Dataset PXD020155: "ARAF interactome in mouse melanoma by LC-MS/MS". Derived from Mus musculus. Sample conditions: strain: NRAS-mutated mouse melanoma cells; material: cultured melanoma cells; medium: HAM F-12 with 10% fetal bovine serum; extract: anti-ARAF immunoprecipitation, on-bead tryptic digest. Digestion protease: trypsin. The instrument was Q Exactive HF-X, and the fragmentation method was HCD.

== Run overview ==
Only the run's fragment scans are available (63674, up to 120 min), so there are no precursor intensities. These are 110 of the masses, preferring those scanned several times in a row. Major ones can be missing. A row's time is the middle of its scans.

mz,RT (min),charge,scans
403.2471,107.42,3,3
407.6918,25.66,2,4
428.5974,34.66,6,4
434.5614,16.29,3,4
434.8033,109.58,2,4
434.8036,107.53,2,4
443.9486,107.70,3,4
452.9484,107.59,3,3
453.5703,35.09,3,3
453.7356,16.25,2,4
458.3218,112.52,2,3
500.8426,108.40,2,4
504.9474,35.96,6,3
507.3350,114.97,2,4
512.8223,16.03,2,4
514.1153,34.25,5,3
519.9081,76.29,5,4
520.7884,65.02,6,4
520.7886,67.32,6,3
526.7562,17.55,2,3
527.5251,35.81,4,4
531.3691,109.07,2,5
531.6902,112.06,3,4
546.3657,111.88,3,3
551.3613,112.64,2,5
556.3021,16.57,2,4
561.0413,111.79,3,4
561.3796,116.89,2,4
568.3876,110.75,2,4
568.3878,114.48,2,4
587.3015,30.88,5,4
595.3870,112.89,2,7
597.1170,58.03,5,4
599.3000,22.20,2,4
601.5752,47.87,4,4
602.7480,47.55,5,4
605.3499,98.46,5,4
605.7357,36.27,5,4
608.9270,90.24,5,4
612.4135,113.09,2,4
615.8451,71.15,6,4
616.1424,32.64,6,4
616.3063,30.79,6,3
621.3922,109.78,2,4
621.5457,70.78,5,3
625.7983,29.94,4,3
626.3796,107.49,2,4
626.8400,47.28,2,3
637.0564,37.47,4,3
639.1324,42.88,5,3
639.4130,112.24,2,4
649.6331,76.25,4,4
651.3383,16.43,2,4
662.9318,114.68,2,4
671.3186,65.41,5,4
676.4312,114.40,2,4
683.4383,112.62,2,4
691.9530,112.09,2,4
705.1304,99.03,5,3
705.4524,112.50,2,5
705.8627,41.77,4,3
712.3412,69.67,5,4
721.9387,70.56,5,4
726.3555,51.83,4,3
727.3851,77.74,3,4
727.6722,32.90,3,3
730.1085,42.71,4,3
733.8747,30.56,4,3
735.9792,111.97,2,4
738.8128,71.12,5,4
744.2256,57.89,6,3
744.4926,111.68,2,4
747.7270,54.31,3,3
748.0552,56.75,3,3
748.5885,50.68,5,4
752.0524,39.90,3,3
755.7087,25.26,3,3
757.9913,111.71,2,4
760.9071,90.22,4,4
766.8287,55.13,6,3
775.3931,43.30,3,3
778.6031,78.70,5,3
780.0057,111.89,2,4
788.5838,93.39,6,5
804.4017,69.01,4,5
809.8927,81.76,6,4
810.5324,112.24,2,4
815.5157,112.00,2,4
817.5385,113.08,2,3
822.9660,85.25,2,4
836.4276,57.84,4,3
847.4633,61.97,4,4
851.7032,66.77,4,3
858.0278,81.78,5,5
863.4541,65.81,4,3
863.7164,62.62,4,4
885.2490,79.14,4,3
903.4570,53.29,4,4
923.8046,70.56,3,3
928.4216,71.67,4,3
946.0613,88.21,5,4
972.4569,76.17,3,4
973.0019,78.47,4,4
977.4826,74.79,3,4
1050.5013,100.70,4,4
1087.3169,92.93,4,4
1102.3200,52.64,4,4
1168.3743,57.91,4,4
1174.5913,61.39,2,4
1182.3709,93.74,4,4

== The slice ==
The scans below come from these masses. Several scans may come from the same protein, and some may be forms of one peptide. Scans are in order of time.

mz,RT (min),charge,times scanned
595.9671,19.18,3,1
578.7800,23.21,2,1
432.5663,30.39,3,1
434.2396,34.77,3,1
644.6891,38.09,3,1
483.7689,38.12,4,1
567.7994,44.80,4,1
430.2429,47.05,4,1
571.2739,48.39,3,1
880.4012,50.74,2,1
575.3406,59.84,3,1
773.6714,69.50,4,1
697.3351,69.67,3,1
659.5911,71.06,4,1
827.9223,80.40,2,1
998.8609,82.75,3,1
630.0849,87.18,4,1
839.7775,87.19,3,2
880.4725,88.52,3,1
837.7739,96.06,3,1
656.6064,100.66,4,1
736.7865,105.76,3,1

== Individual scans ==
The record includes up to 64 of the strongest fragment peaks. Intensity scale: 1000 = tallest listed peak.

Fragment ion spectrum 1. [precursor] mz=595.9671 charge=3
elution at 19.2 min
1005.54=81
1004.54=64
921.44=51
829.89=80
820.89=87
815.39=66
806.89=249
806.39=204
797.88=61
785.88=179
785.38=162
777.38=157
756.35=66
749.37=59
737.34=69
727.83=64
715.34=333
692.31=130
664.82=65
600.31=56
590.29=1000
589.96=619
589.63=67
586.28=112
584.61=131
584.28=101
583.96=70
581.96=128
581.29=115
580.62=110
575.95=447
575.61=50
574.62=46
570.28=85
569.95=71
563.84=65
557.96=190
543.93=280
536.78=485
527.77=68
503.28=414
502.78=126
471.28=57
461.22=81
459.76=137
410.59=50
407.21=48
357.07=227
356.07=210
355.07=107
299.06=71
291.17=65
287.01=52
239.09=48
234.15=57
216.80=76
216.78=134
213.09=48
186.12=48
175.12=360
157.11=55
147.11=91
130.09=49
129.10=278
Call: unassigned

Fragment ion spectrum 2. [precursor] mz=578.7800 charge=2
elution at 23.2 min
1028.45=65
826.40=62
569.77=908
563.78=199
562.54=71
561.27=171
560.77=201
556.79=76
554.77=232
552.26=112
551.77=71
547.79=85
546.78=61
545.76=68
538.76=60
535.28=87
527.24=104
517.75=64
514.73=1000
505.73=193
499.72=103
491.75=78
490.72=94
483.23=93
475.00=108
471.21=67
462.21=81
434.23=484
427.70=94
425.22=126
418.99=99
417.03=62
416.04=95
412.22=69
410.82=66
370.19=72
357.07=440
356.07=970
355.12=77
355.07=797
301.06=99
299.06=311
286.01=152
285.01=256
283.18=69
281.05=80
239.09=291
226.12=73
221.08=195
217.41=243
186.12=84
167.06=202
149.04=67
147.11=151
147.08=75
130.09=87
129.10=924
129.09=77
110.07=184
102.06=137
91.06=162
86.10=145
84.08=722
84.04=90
Call: no reliable match

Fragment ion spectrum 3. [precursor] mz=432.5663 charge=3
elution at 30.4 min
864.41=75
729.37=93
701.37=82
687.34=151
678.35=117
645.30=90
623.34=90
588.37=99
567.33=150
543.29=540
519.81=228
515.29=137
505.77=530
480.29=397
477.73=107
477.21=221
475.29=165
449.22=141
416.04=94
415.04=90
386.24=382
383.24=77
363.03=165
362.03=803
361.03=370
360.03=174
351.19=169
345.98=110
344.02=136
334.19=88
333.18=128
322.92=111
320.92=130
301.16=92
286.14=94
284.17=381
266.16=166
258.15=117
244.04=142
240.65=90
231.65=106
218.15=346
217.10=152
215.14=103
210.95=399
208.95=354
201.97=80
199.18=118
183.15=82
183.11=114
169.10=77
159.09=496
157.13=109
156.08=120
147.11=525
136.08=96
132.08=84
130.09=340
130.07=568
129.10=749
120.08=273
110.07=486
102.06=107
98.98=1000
Call: SGRLEWSPVHK [0.99]
From: V-type proton ATPase subunit H (Atp6v1h, Q8BVE3)
Marked peaks:
- imm. E, 102.06
- imm. H, 110.07
- y1-H2O, 129.10
- y1-NH3, 130.09
- y1, 147.11
- imm. W, 159.09
- y4^2+, 240.65
- y2-H2O, 266.16
- y2, 284.17
- b3, 301.16
- PVH internal, 334.19
- y3, 383.24
- y4, 480.29
- a5, 515.29
- b5, 543.29
- y5, 567.33
- a6, 701.37
- b6, 729.37

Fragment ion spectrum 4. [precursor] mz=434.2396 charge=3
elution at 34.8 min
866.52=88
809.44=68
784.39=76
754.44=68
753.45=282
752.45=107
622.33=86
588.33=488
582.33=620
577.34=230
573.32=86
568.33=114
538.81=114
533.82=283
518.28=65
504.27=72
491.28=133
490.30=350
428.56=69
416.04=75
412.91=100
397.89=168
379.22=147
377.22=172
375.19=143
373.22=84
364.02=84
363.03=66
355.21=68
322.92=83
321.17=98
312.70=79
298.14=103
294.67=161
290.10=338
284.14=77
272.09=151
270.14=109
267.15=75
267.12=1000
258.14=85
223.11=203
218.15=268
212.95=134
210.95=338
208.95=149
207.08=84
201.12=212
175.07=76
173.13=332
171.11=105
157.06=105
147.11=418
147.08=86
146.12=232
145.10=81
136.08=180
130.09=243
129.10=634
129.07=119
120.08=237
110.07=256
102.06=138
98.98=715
Call: M[Oxidation]SSLLERLHAK [0.99]
From: Mediator of RNA polymerase II transcription subunit 1 (Med1, Q925J9)
Marked peaks:
- imm. E, 102.06
- imm. H, 110.07
- y1-H2O, 129.10
- y1-NH3, 130.09
- y1, 147.11
- y2-NH3, 201.12
- a2, 207.08
- y2, 218.15
- y5^2+, 312.70
- y3, 355.21
- y6^2+, 377.22
- parent-CH4SO^3+, 412.91
- parent-NH3^3+, 428.56
- y8^2+, 490.30
- y9^2+, 533.82
- y10-H2O^2+, 568.33
- y10^2+, 577.34
- y7, 866.52

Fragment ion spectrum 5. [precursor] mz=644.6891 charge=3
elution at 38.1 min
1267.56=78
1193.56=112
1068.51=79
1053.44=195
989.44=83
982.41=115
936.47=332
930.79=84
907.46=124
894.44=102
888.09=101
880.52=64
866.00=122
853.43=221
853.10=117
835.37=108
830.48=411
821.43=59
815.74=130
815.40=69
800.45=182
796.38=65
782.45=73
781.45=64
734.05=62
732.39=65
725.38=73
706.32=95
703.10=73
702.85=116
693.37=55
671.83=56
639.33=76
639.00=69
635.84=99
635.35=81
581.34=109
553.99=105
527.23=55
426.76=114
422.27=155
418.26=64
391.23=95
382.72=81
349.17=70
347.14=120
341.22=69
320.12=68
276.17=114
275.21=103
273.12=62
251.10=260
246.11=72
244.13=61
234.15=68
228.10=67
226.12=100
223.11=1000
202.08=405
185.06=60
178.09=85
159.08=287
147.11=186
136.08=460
Call: SNAPAAHLEIKPDELAKK [0.90]
From: SPATS2-like protein (Spats2l, Q91WJ7)
Marked peaks:
- y1, 147.11
- b2-NH3, 185.06
- b2, 202.08
- b3, 273.12
- y2, 275.21
- y15^3+, 553.99
- y7-H2O, 782.45
- y7, 800.45
- y15^2+, 830.48
- y16^2+, 866.00

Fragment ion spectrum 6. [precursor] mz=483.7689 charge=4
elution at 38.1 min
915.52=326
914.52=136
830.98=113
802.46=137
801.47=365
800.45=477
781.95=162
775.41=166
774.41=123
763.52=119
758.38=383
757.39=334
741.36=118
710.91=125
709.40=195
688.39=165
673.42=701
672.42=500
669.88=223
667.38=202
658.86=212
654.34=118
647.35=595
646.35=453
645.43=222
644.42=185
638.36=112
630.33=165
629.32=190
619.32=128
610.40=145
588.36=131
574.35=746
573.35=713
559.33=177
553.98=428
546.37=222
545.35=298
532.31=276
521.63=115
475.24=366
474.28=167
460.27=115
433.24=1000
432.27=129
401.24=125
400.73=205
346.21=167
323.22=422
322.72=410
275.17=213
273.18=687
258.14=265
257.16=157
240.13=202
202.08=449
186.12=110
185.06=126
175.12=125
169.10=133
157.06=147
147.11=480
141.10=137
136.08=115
The same neutral mass as scan 5, at another charge and at about the same time. The peaks in common include scan 5's b2, y1, y7 and y15^3+.
Call: SNAPAAHLEIKPDELAKK [0.90]
From: SPATS2-like protein (Spats2l, Q91WJ7)
Marked peaks:
- y1, 147.11
- b2-NH3, 185.06
- b2, 202.08
- y7^2+, 400.73
- y12^3+, 474.28
- y14^3+, 521.63
- y15^3+, 553.98
- y12^2+, 710.91
- y14^2+, 781.95
- y7, 800.45
Looks chimeric with: IGRFVVQNVSAQK, charge 3, m/z 482.61; its peaks: y2 275.17, y3 346.21, y4 433.24, y5 532.31, b5 573.35, y6 646.35, b6 672.42, y7 774.41, b8 914.52

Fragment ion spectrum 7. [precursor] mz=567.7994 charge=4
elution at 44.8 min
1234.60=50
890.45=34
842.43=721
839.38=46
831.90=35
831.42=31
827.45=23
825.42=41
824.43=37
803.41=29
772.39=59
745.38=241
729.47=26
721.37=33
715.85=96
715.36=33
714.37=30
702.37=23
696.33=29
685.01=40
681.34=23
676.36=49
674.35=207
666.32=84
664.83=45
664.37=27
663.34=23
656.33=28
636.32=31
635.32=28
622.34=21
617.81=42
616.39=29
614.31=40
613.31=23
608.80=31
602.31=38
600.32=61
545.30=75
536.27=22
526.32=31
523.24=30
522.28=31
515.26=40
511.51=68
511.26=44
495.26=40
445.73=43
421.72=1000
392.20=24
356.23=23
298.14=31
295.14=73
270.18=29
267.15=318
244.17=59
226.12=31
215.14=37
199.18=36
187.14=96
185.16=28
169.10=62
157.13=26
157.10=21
Call: ILHGSVGYLTPRSGGHLMNMK [0.90]
From: Mediator of RNA polymerase II transcription subunit 1 (Med1, Q925J9)
Marked peaks:
- a2, 199.18
- y3, 392.20
- y19^4+, 511.26
- y19^4+ isotope, 511.51
- y4, 523.24
- y11^2+, 614.31
- y5, 636.32
- b7, 664.37
- y12^2+, 664.83
- y19^3+, 681.34
- y13^2+, 721.37
- b8, 827.45
- y15^2+, 831.42

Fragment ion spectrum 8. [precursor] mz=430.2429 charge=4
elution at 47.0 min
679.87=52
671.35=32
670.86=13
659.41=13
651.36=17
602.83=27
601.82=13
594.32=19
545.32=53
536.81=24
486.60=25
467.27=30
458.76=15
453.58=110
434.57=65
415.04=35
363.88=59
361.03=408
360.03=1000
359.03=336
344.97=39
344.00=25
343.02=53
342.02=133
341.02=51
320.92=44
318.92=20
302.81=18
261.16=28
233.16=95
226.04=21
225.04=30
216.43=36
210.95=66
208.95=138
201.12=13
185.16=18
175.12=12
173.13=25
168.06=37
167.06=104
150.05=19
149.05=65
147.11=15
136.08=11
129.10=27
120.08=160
Call: FLVGPDGVPVRRYSR [0.99]
From: Glutathione peroxidase 1 (Gpx1, P11352)
Marked peaks:
- imm. F, 120.08
- imm. Y, 136.08
- y1, 175.12
- a2, 233.16
- b2, 261.16
- y9^3+, 363.88
- y11^3+, 434.57
- y12^3+, 453.58
- y7-NH3^2+, 458.76
- y7^2+, 467.27
- y13^3+, 486.60
- y9-NH3^2+, 536.81
- y9^2+, 545.32
- y10-NH3^2+, 594.32
- y10^2+, 602.83
- y11^2+, 651.36
- y12-H2O^2+, 670.86
- y12-NH3^2+, 671.35
- y12^2+, 679.87

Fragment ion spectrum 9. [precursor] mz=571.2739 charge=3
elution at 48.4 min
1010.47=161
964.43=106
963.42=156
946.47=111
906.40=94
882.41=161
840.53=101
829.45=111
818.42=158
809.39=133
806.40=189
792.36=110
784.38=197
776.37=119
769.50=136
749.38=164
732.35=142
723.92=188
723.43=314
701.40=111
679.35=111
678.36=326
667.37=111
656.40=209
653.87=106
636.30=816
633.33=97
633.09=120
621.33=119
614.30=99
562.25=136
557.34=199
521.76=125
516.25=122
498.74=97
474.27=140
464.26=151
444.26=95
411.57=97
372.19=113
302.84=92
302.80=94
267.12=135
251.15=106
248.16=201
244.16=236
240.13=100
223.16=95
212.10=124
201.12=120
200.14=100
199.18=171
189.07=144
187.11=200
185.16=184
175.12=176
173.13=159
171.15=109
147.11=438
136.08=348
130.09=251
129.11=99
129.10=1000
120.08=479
Call: GSSQREFNGLGDCLTK [0.99]
From: ADP/ATP translocase 1 (Slc25a4, P48962)
Marked peaks:
- imm. F, 120.08
- y1-H2O, 129.10
- imm. R, 129.11
- y1-NH3, 130.09
- y1, 147.11
- y2, 248.16
- y4, 464.26
- b5, 516.25
- y5-NH3, 562.25
- y6, 636.30
- y7-NH3, 732.35
- y7, 749.38
- y14^2+, 784.38
- b7, 792.36
- y8, 806.40
- b8, 906.40
- b9, 963.42

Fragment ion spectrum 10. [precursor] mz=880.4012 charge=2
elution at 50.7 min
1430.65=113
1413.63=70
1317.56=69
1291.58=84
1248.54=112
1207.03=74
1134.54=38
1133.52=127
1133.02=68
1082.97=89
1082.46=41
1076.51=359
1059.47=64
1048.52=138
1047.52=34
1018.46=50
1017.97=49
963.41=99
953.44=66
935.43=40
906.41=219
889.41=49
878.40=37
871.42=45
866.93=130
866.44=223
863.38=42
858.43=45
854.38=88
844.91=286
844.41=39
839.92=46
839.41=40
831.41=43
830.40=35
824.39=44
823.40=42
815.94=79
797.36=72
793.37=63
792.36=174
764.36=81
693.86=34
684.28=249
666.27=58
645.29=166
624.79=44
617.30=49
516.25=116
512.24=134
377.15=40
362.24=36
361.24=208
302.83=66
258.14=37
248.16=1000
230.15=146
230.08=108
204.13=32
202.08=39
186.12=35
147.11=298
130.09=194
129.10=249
Compared with scan 9, the neutral mass is about 47.99 Da heavier. The peaks in common include that scan's b5, b7, b8, b9, y1 and y2. Shifted by that mass: scan 9's y4 to 512.24, y6 to 684.28, y7 to 797.36, y8 to 854.38.
Call: GSSQREFNGLGDC[Trioxidation]LTK [0.90]
From: ADP/ATP translocase 1 (Slc25a4, P48962)
Marked peaks:
- y1-H2O, 129.10
- y1-NH3, 130.09
- y1, 147.11
- y2-H2O, 230.15
- y2, 248.16
- y3, 361.24
- y4, 512.24
- b5, 516.25
- a6, 617.30
- b12^2+, 624.79
- b6, 645.29
- y6-H2O, 666.27
- y6, 684.28
- b7, 792.36
- y7, 797.36
- y8, 854.38
- b8, 906.41
- a9, 935.43
- b9, 963.41
- a10, 1048.52
- b10-NH3, 1059.47
- b10, 1076.51
- b11, 1133.52
- b12, 1248.54

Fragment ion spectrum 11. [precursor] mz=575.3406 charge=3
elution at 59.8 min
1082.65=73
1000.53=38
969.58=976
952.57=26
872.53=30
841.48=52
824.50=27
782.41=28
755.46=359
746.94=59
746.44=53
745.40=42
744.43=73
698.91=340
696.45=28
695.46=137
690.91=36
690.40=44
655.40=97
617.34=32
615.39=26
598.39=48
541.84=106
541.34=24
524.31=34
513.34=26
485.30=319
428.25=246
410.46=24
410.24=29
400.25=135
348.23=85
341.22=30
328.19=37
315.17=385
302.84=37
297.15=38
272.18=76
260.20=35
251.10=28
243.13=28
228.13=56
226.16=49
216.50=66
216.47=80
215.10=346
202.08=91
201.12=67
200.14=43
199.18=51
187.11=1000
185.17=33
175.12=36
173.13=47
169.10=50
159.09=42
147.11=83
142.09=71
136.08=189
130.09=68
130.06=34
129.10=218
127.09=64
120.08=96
Call: DVLSNLIPKEQARIK [0.99]
From: Citrate synthase, mitochondrial (Cs, Q9CZU6)
Marked peaks:
- y1-H2O, 129.10
- y1-NH3, 130.09
- y1, 147.11
- LS-CO internal, 173.13
- a2, 187.11
- y3-NH3^2+, 200.14
- LS internal, 201.12
- SN internal, 202.08
- b2, 215.10
- PK internal, 226.16
- NL internal, 228.13
- y2, 260.20
- LSN-H2O internal, 297.15
- LSN internal, 315.17
- b3, 328.19
- NLI internal, 341.22
- y7-NH3^2+, 428.25
- y8^2+, 485.30
- y9^2+, 541.84
- y5, 615.39
- y11^2+, 655.40
- y12-NH3^2+, 690.40
- y12^2+, 698.91
- y6, 744.43
- y13-NH3^2+, 746.94
- y13^2+, 755.46
- y7, 872.53
- y8, 969.58

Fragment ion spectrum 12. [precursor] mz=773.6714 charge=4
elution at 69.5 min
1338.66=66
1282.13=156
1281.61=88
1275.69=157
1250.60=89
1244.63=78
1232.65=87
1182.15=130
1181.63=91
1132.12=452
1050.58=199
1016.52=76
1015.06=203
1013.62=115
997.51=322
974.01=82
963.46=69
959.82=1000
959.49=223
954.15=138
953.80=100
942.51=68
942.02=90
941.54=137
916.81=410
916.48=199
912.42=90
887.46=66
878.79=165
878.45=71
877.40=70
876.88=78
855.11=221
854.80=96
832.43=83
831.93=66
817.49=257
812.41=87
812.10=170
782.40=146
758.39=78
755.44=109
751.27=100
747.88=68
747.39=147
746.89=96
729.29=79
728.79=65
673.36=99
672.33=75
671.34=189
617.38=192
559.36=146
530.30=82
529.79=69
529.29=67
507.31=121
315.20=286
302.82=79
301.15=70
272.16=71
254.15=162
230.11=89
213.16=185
Call: LSAAAQSTVYAFSARPLTGGEPVSLGSLRGK [0.90]
From: Glutathione peroxidase 1 (Gpx1, P11352)
Marked peaks:
- SAA internal, 230.11
- b3-H2O, 254.15
- b3, 272.16
- SAAA internal, 301.15
- y10^2+, 507.31
- y6, 617.38
- b9-NH3, 812.41
- y8, 817.49
- y19^2+, 941.54
- y10, 1013.62
- y20^2+, 1015.06
- y21^2+, 1050.58
- y22^2+, 1132.12
- b24^2+, 1181.63
- y25^2+, 1275.69

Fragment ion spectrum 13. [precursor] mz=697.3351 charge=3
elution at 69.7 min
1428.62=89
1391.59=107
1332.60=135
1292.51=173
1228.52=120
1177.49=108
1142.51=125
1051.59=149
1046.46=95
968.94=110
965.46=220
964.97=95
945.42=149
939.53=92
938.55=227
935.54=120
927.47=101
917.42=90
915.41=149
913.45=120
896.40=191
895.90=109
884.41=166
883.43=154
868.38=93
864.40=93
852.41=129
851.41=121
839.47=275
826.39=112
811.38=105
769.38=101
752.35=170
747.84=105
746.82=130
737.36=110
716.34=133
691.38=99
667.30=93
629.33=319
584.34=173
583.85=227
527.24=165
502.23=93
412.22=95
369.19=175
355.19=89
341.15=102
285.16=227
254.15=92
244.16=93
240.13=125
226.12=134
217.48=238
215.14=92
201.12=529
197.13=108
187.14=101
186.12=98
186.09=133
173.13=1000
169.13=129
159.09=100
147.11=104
Call: TVVGQITVDMMYGGMRGM[Oxidation]K [0.50] / TVVGQITVDMMYGGM[Oxidation]RGMK [0.45]
The fragments leave the site open.
From: Citrate synthase, mitochondrial (Cs, Q9CZU6)
Marked peaks for the first candidate:
- y1, 147.11
- a2, 173.13
- b2, 201.12
- VGQ internal, 285.16
- y13^2+, 746.82
- y7, 752.35
- y8-CH4SO, 851.41
- y8-CH4SO isotope, 852.41
- y16^2+, 895.90
- y16^2+ isotope, 896.40
- y8, 915.41
- y17^2+, 945.42
- y9, 1046.46
- y10, 1177.49
- y11-CH4SO, 1228.52
- y11, 1292.51
- y12, 1391.59

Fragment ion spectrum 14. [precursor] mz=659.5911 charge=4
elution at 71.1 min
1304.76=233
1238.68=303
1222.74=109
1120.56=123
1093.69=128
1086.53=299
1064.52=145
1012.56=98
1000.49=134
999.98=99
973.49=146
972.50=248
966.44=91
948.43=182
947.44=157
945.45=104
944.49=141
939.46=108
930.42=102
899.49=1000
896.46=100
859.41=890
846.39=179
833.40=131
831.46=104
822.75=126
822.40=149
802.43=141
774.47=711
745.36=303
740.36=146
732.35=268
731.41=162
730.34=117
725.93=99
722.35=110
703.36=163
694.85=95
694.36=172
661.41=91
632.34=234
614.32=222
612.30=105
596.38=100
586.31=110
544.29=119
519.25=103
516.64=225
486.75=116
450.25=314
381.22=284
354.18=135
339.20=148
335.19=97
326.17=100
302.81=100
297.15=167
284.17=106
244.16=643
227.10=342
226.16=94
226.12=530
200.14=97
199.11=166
Call: AVPQLQGYLRSQFSLTNGMYPHK [0.99]
From: Large ribosomal subunit protein eL6 (Rpl6, P47911)
Marked peaks:
- y2, 284.17
- y9^3+, 354.18
- y3, 381.22
- y4, 544.29
- y6, 732.35
- y21^3+, 822.40
- y14^2+, 833.40
- y7, 846.39
- y8-NH3, 930.42
- y8, 947.44
- b18-NH3^2+, 972.50
- y17^2+, 999.98
- y17^2+ isotope, 1000.49
- y19^2+, 1120.56
Looks chimeric with: AIRESGMNLNPEVEGTLIRVPIPK, charge 4, m/z 659.12; its peaks: y2 244.16, b6 614.32, b7 745.36, b8 859.41, b10 1086.53, y11 1222.74

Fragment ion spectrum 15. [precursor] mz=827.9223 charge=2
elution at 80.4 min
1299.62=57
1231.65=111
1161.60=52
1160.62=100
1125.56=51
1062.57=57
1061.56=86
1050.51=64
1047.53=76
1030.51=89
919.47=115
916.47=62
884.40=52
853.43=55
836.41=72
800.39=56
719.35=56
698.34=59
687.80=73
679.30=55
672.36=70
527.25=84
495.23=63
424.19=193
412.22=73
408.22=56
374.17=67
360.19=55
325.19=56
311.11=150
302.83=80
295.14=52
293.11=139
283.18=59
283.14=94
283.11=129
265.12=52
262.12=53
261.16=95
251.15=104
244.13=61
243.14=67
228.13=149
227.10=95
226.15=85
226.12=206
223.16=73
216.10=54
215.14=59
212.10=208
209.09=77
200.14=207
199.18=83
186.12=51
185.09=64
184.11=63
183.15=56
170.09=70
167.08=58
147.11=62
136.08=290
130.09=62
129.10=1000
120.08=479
Call: M[Oxidation]YLALQSLEQDLSK [0.99]
From: Mediator of RNA polymerase II transcription subunit 1 (Med1, Q925J9)
Marked peaks:
- y1-H2O, 129.10
- y1-NH3, 130.09
- imm. Y, 136.08
- y1, 147.11
- a2, 283.11
- b2, 311.11
- b3-CH4SO, 360.19
- b3, 424.19
- b4, 495.23
- y6, 719.35
- y8, 919.47
- y9-NH3, 1030.51
- y9, 1047.53
- y10, 1160.62
- y11, 1231.65

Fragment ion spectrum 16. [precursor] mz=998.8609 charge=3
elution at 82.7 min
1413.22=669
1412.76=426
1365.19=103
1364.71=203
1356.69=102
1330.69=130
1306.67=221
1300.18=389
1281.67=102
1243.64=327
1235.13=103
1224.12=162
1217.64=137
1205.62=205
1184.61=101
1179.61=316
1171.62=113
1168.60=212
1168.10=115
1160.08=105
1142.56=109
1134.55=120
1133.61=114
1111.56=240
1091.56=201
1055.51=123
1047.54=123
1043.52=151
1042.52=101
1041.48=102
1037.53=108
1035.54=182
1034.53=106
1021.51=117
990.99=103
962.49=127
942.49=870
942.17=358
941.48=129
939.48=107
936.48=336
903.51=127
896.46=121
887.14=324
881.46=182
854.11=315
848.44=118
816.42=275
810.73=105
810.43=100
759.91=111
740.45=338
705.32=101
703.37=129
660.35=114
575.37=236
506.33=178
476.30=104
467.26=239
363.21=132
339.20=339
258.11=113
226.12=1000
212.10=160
Against scan 14, this peptide measures about 359.23 Da heavier. Moved by the same mass, divided by the ion's charge: that scan's y3 to 740.45 (y6 here), y4 to 903.51 (y7 here), y7 to 1205.62 (y10 here), y8 to 1306.67 (y11 here), y17^2+ to 1179.61 (y20^2+ here).
Call: AVPQLQGYLRSQFSLTNGMYPHKLVF [0.90]
From: Large ribosomal subunit protein eL6 (Rpl6, P47911)
Marked peaks:
- PQL internal, 339.20
- PHK internal, 363.21
- PQLQ internal, 467.26
- PHKL internal, 476.30
- y4, 506.33
- PHKLV internal, 575.37
- y6, 740.45
- y7, 903.51
- y24^3+, 942.17
- b19-H2O^2+, 1037.53
- y20^2+, 1179.61
- y10, 1205.62
- y21-NH3^2+, 1235.13
- y21^2+, 1243.64
- y22^2+, 1300.18
- y11, 1306.67

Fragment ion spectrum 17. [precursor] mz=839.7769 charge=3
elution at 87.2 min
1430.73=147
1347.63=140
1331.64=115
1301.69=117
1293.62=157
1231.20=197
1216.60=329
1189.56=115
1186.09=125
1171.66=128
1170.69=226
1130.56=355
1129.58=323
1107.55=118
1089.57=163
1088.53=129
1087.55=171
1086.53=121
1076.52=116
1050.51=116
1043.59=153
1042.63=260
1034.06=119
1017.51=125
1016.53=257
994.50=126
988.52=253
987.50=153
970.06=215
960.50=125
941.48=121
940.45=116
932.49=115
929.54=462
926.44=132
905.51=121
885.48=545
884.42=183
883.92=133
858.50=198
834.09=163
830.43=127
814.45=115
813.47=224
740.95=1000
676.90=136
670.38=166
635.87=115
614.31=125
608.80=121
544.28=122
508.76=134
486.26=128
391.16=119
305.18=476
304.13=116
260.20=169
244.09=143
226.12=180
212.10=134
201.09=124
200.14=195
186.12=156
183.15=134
Call: RLTDLASQMAEMQLAELRAEIK [0.99]
From: SPATS2-like protein (Spats2l, Q91WJ7)
Marked peaks:
- b3^2+, 186.12
- y2, 260.20
- b4, 486.26
- b9^2+, 508.76
- b10^2+, 544.28
- b11^2+, 608.80
- b6, 670.38
- parent-NH3^3+, 834.09
- y7, 858.50
- b8, 885.48
- y8, 929.54
- a9, 988.52
- b9, 1016.53
- y9, 1042.63
- b10, 1087.55
- b20^2+, 1129.58
- y10, 1170.69
- b21^2+, 1186.09
- b11, 1216.60
- b12, 1347.63

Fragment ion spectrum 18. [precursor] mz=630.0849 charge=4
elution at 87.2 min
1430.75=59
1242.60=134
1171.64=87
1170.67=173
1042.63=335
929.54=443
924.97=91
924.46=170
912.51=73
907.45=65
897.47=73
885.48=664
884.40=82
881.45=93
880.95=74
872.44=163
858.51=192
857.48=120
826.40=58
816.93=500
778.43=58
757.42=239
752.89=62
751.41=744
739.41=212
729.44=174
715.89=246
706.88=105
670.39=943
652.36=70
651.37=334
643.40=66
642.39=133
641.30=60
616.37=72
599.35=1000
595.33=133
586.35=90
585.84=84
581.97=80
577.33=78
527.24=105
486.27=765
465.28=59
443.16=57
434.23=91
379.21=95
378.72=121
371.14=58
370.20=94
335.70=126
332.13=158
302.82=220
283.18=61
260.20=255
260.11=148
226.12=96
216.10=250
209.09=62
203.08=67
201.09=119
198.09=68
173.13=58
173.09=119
The same neutral mass as scan 17, in a different charge state and at about the same time. Recurring here: scan 17's b4, b6, b8, y2, y7, y8, y9 and y10.
Call: RLTDLASQMAEMQLAELRAEIK [0.99]
From: SPATS2-like protein (Spats2l, Q91WJ7)
Marked peaks:
- AE-CO internal, 173.09
- SQ-H2O internal, 198.09
- AE internal, 201.09
- MA internal, 203.08
- SQ internal, 216.10
- QM internal, 260.11
- y2, 260.20
- MAE internal, 332.13
- b6^2+, 335.70
- b7-H2O^2+, 370.20
- b7^2+, 379.21
- b8-H2O^2+, 434.23
- y8^2+, 465.28
- b4, 486.27
- y10-NH3^2+, 577.33
- y10^2+, 585.84
- b5, 599.35
- y5, 616.37
- a6, 642.39
- y11^2+, 651.37
- b6, 670.39
- y12-H2O^2+, 706.88
- y12^2+, 715.89
- b7-H2O, 739.41
- y13^2+, 751.41
- b7, 757.42
- y14^2+, 816.93
- a8, 857.48
- y7, 858.51
- y15-NH3^2+, 872.44
- y15^2+, 880.95
- y15^2+ isotope, 881.45
- b8, 885.48
- y8-NH3, 912.51
- y16^2+, 924.46
- y8, 929.54
- y9, 1042.63
- y10, 1170.67
- y12, 1430.75

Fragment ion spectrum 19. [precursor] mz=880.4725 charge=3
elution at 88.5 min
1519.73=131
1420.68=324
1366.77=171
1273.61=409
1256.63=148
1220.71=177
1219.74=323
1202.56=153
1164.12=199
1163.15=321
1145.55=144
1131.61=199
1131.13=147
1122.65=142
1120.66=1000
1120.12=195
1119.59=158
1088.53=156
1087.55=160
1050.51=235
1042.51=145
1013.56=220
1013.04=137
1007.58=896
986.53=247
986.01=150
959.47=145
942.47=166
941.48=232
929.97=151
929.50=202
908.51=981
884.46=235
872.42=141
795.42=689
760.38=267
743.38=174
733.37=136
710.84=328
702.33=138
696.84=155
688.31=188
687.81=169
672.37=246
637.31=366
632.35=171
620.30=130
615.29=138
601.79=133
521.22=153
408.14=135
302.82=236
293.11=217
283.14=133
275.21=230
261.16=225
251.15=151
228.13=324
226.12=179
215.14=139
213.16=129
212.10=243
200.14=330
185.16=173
Call: GAWSNVLRGM[Oxidation]GGAFVLVLYDEIKK [0.99]
From: ADP/ATP translocase 1 (Slc25a4, P48962) (or a close relative)
Marked peaks:
- VL-CO internal, 185.16
- VL internal, 213.16
- y2, 275.21
- YDE internal, 408.14
- LYDE internal, 521.22
- b12^2+, 601.79
- b6, 615.29
- y5, 632.35
- b13^2+, 637.31
- b14-NH3^2+, 702.33
- b14^2+, 710.84
- b15^2+, 760.38
- y6, 795.42
- y7, 908.51
- y8, 1007.58
- b10, 1088.53
- y9, 1120.66
- b11, 1145.55
- y21^2+, 1163.15
- b12, 1202.56
- y10, 1219.74
- b13, 1273.61
- b14, 1420.68

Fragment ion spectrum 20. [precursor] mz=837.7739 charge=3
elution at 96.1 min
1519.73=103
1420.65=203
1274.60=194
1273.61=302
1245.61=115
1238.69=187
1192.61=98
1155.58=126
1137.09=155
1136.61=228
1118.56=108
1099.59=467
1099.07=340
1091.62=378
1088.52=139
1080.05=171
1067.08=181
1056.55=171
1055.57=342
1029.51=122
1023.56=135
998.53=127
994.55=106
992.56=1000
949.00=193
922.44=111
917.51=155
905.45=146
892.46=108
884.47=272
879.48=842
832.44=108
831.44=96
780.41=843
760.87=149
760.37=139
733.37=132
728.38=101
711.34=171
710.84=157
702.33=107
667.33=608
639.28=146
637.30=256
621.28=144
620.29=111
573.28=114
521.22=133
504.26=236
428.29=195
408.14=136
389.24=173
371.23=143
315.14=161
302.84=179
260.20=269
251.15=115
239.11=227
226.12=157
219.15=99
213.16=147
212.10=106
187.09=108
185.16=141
Compared with scan 19, the neutral mass is about 128.10 Da lighter. Recurring here: that scan's b10, b13, b13^2+, b14, b14^2+ and b15^2+. Shifted by that mass: that scan's y5 to 504.26 (y4 here), y6 to 667.33 (y5 here), y7 to 780.41 (y6 here), y8 to 879.48 (y7 here), y9 to 992.56 (y8 here).
Call: GAWSNVLRGM[Oxidation]GGAFVLVLYDEIK [0.99]
From: ADP/ATP translocase 1 (Slc25a4, P48962) (or a close relative)
Marked peaks:
- VL-CO internal, 185.16
- VL internal, 213.16
- y2, 260.20
- b3, 315.14
- y3-H2O, 371.23
- y3, 389.24
- YDE internal, 408.14
- y4, 504.26
- LYDE internal, 521.22
- b11^2+, 573.28
- b13^2+, 637.30
- y5, 667.33
- b14-NH3^2+, 702.33
- b14^2+, 710.84
- b7-NH3, 711.34
- b7, 728.38
- b15^2+, 760.37
- b15^2+ isotope, 760.87
- y6, 780.41
- y7, 879.48
- b8, 884.47
- y16^2+, 892.46
- y17^2+, 949.00
- y8, 992.56
- y18^2+, 998.53
- y19^2+, 1055.57
- y20-CH4SO^2+, 1067.08
- b10, 1088.52
- y9, 1091.62
- y20^2+, 1099.07
- y10, 1238.69
- a13, 1245.61
- b13, 1273.61
- b14, 1420.65
- b15, 1519.73

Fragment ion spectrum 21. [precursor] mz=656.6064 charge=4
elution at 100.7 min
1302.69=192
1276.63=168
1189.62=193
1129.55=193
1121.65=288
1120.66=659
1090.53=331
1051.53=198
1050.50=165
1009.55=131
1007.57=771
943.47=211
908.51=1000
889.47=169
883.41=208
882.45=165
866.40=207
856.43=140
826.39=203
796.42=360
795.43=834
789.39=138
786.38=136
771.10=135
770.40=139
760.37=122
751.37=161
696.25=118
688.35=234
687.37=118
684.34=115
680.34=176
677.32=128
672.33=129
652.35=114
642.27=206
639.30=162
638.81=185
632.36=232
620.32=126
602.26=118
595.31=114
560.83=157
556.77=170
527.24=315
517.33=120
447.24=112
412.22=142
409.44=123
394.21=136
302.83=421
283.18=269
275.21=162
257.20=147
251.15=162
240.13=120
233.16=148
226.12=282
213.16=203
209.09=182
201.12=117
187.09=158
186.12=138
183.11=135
Relative to scan 19, the neutral mass is about 16.00 Da lighter. The peaks in common include scan 19's y2, y5, y6, y7, y8 and y9. Shifted by that mass: scan 19's b11 to 1129.55.
Call: GAWSNVLRGMGGAFVLVLYDEIKK [0.90]
From: ADP/ATP translocase 1 (Slc25a4, P48962) (or a close relative)
Marked peaks:
- y2-H2O, 257.20
- y2, 275.21
- y4, 517.33
- y9^2+, 560.83
- y5, 632.36
- parent-NH3^4+, 652.35
- y6, 795.43
- y7, 908.51
- y8, 1007.57
- y9, 1120.66
- b11, 1129.55

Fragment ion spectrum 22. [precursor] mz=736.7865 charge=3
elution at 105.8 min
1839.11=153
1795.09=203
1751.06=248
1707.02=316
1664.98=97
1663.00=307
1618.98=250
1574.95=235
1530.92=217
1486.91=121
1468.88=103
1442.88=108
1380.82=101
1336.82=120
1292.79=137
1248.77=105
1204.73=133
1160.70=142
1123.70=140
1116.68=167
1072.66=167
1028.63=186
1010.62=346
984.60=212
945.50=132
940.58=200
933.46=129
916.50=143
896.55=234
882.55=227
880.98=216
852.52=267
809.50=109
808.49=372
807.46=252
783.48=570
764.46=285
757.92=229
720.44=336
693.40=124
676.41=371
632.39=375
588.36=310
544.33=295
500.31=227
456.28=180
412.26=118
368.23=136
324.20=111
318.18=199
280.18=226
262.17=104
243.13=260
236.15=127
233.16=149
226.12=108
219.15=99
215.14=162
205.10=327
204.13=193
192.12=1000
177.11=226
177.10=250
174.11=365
Call: no confident match

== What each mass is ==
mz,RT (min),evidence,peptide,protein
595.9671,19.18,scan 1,no label,-
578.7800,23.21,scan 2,no label,-
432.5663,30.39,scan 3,SGRLEWSPVHK,Atp6v1h
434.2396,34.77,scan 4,M[Oxidation]SSLLERLHAK,Med1
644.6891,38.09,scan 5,SNAPAAHLEIKPDELAKK,Spats2l
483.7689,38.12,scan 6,SNAPAAHLEIKPDELAKK,Spats2l
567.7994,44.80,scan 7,ILHGSVGYLTPRSGGHLMNMK,Med1
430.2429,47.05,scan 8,FLVGPDGVPVRRYSR,Gpx1
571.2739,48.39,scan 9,GSSQREFNGLGDCLTK,Slc25a4
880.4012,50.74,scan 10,GSSQREFNGLGDC[Trioxidation]LTK,Slc25a4
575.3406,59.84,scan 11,DVLSNLIPKEQARIK,Cs
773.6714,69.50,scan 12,LSAAAQSTVYAFSARPLTGGEPVSLGSLRGK,Gpx1
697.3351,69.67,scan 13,TVVGQITVDMMYGGMRGM[Oxidation]K (site uncertain),Cs
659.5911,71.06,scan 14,AVPQLQGYLRSQFSLTNGMYPHK,Rpl6
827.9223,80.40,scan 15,M[Oxidation]YLALQSLEQDLSK,Med1
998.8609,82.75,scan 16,AVPQLQGYLRSQFSLTNGMYPHKLVF,Rpl6
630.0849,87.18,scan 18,RLTDLASQMAEMQLAELRAEIK,Spats2l
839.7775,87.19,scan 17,RLTDLASQMAEMQLAELRAEIK,Spats2l
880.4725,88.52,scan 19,GAWSNVLRGM[Oxidation]GGAFVLVLYDEIKK,Slc25a4 (or a close relative)
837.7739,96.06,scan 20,GAWSNVLRGM[Oxidation]GGAFVLVLYDEIK,Slc25a4 (or a close relative)
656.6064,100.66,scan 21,GAWSNVLRGMGGAFVLVLYDEIKK,Slc25a4 (or a close relative)
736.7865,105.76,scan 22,no label,-

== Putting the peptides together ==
- Scans 4, 7 and 15: 3 peptides of Mediator of RNA polymerase II transcription subunit 1 (Med1, Q925J9). These scans cover residues 16-26, 173-186 and 203-223 of its 1575 residues.
- Scans 5, 6, 17 and 18: 2 peptides of SPATS2-like protein (Spats2l, Q91WJ7). These scans cover residues 199-216 and 298-319 of its 558 residues.
- Scans 8 and 12: 2 peptides of Glutathione peroxidase 1 (Gpx1, P11352). These scans cover residues 6-36 and 165-179 of its 201 residues.
- Scans 9, 10, 19, 20 and 21: 3 peptides of ADP/ATP translocase 1 (Slc25a4, P48962). These scans cover residues 148-163 and 273-296 of its 298 residues. 2 of the peptides could also come from a close relative.
- Scans 11 and 13: 2 peptides of Citrate synthase, mitochondrial (Cs, Q9CZU6). These scans cover residues 35-49 and 58-76 of its 464 residues.
- Scans 14 and 16: 2 peptides of Large ribosomal subunit protein eL6 (Rpl6, P47911). These scans cover residues 271-296 of its 296 residues.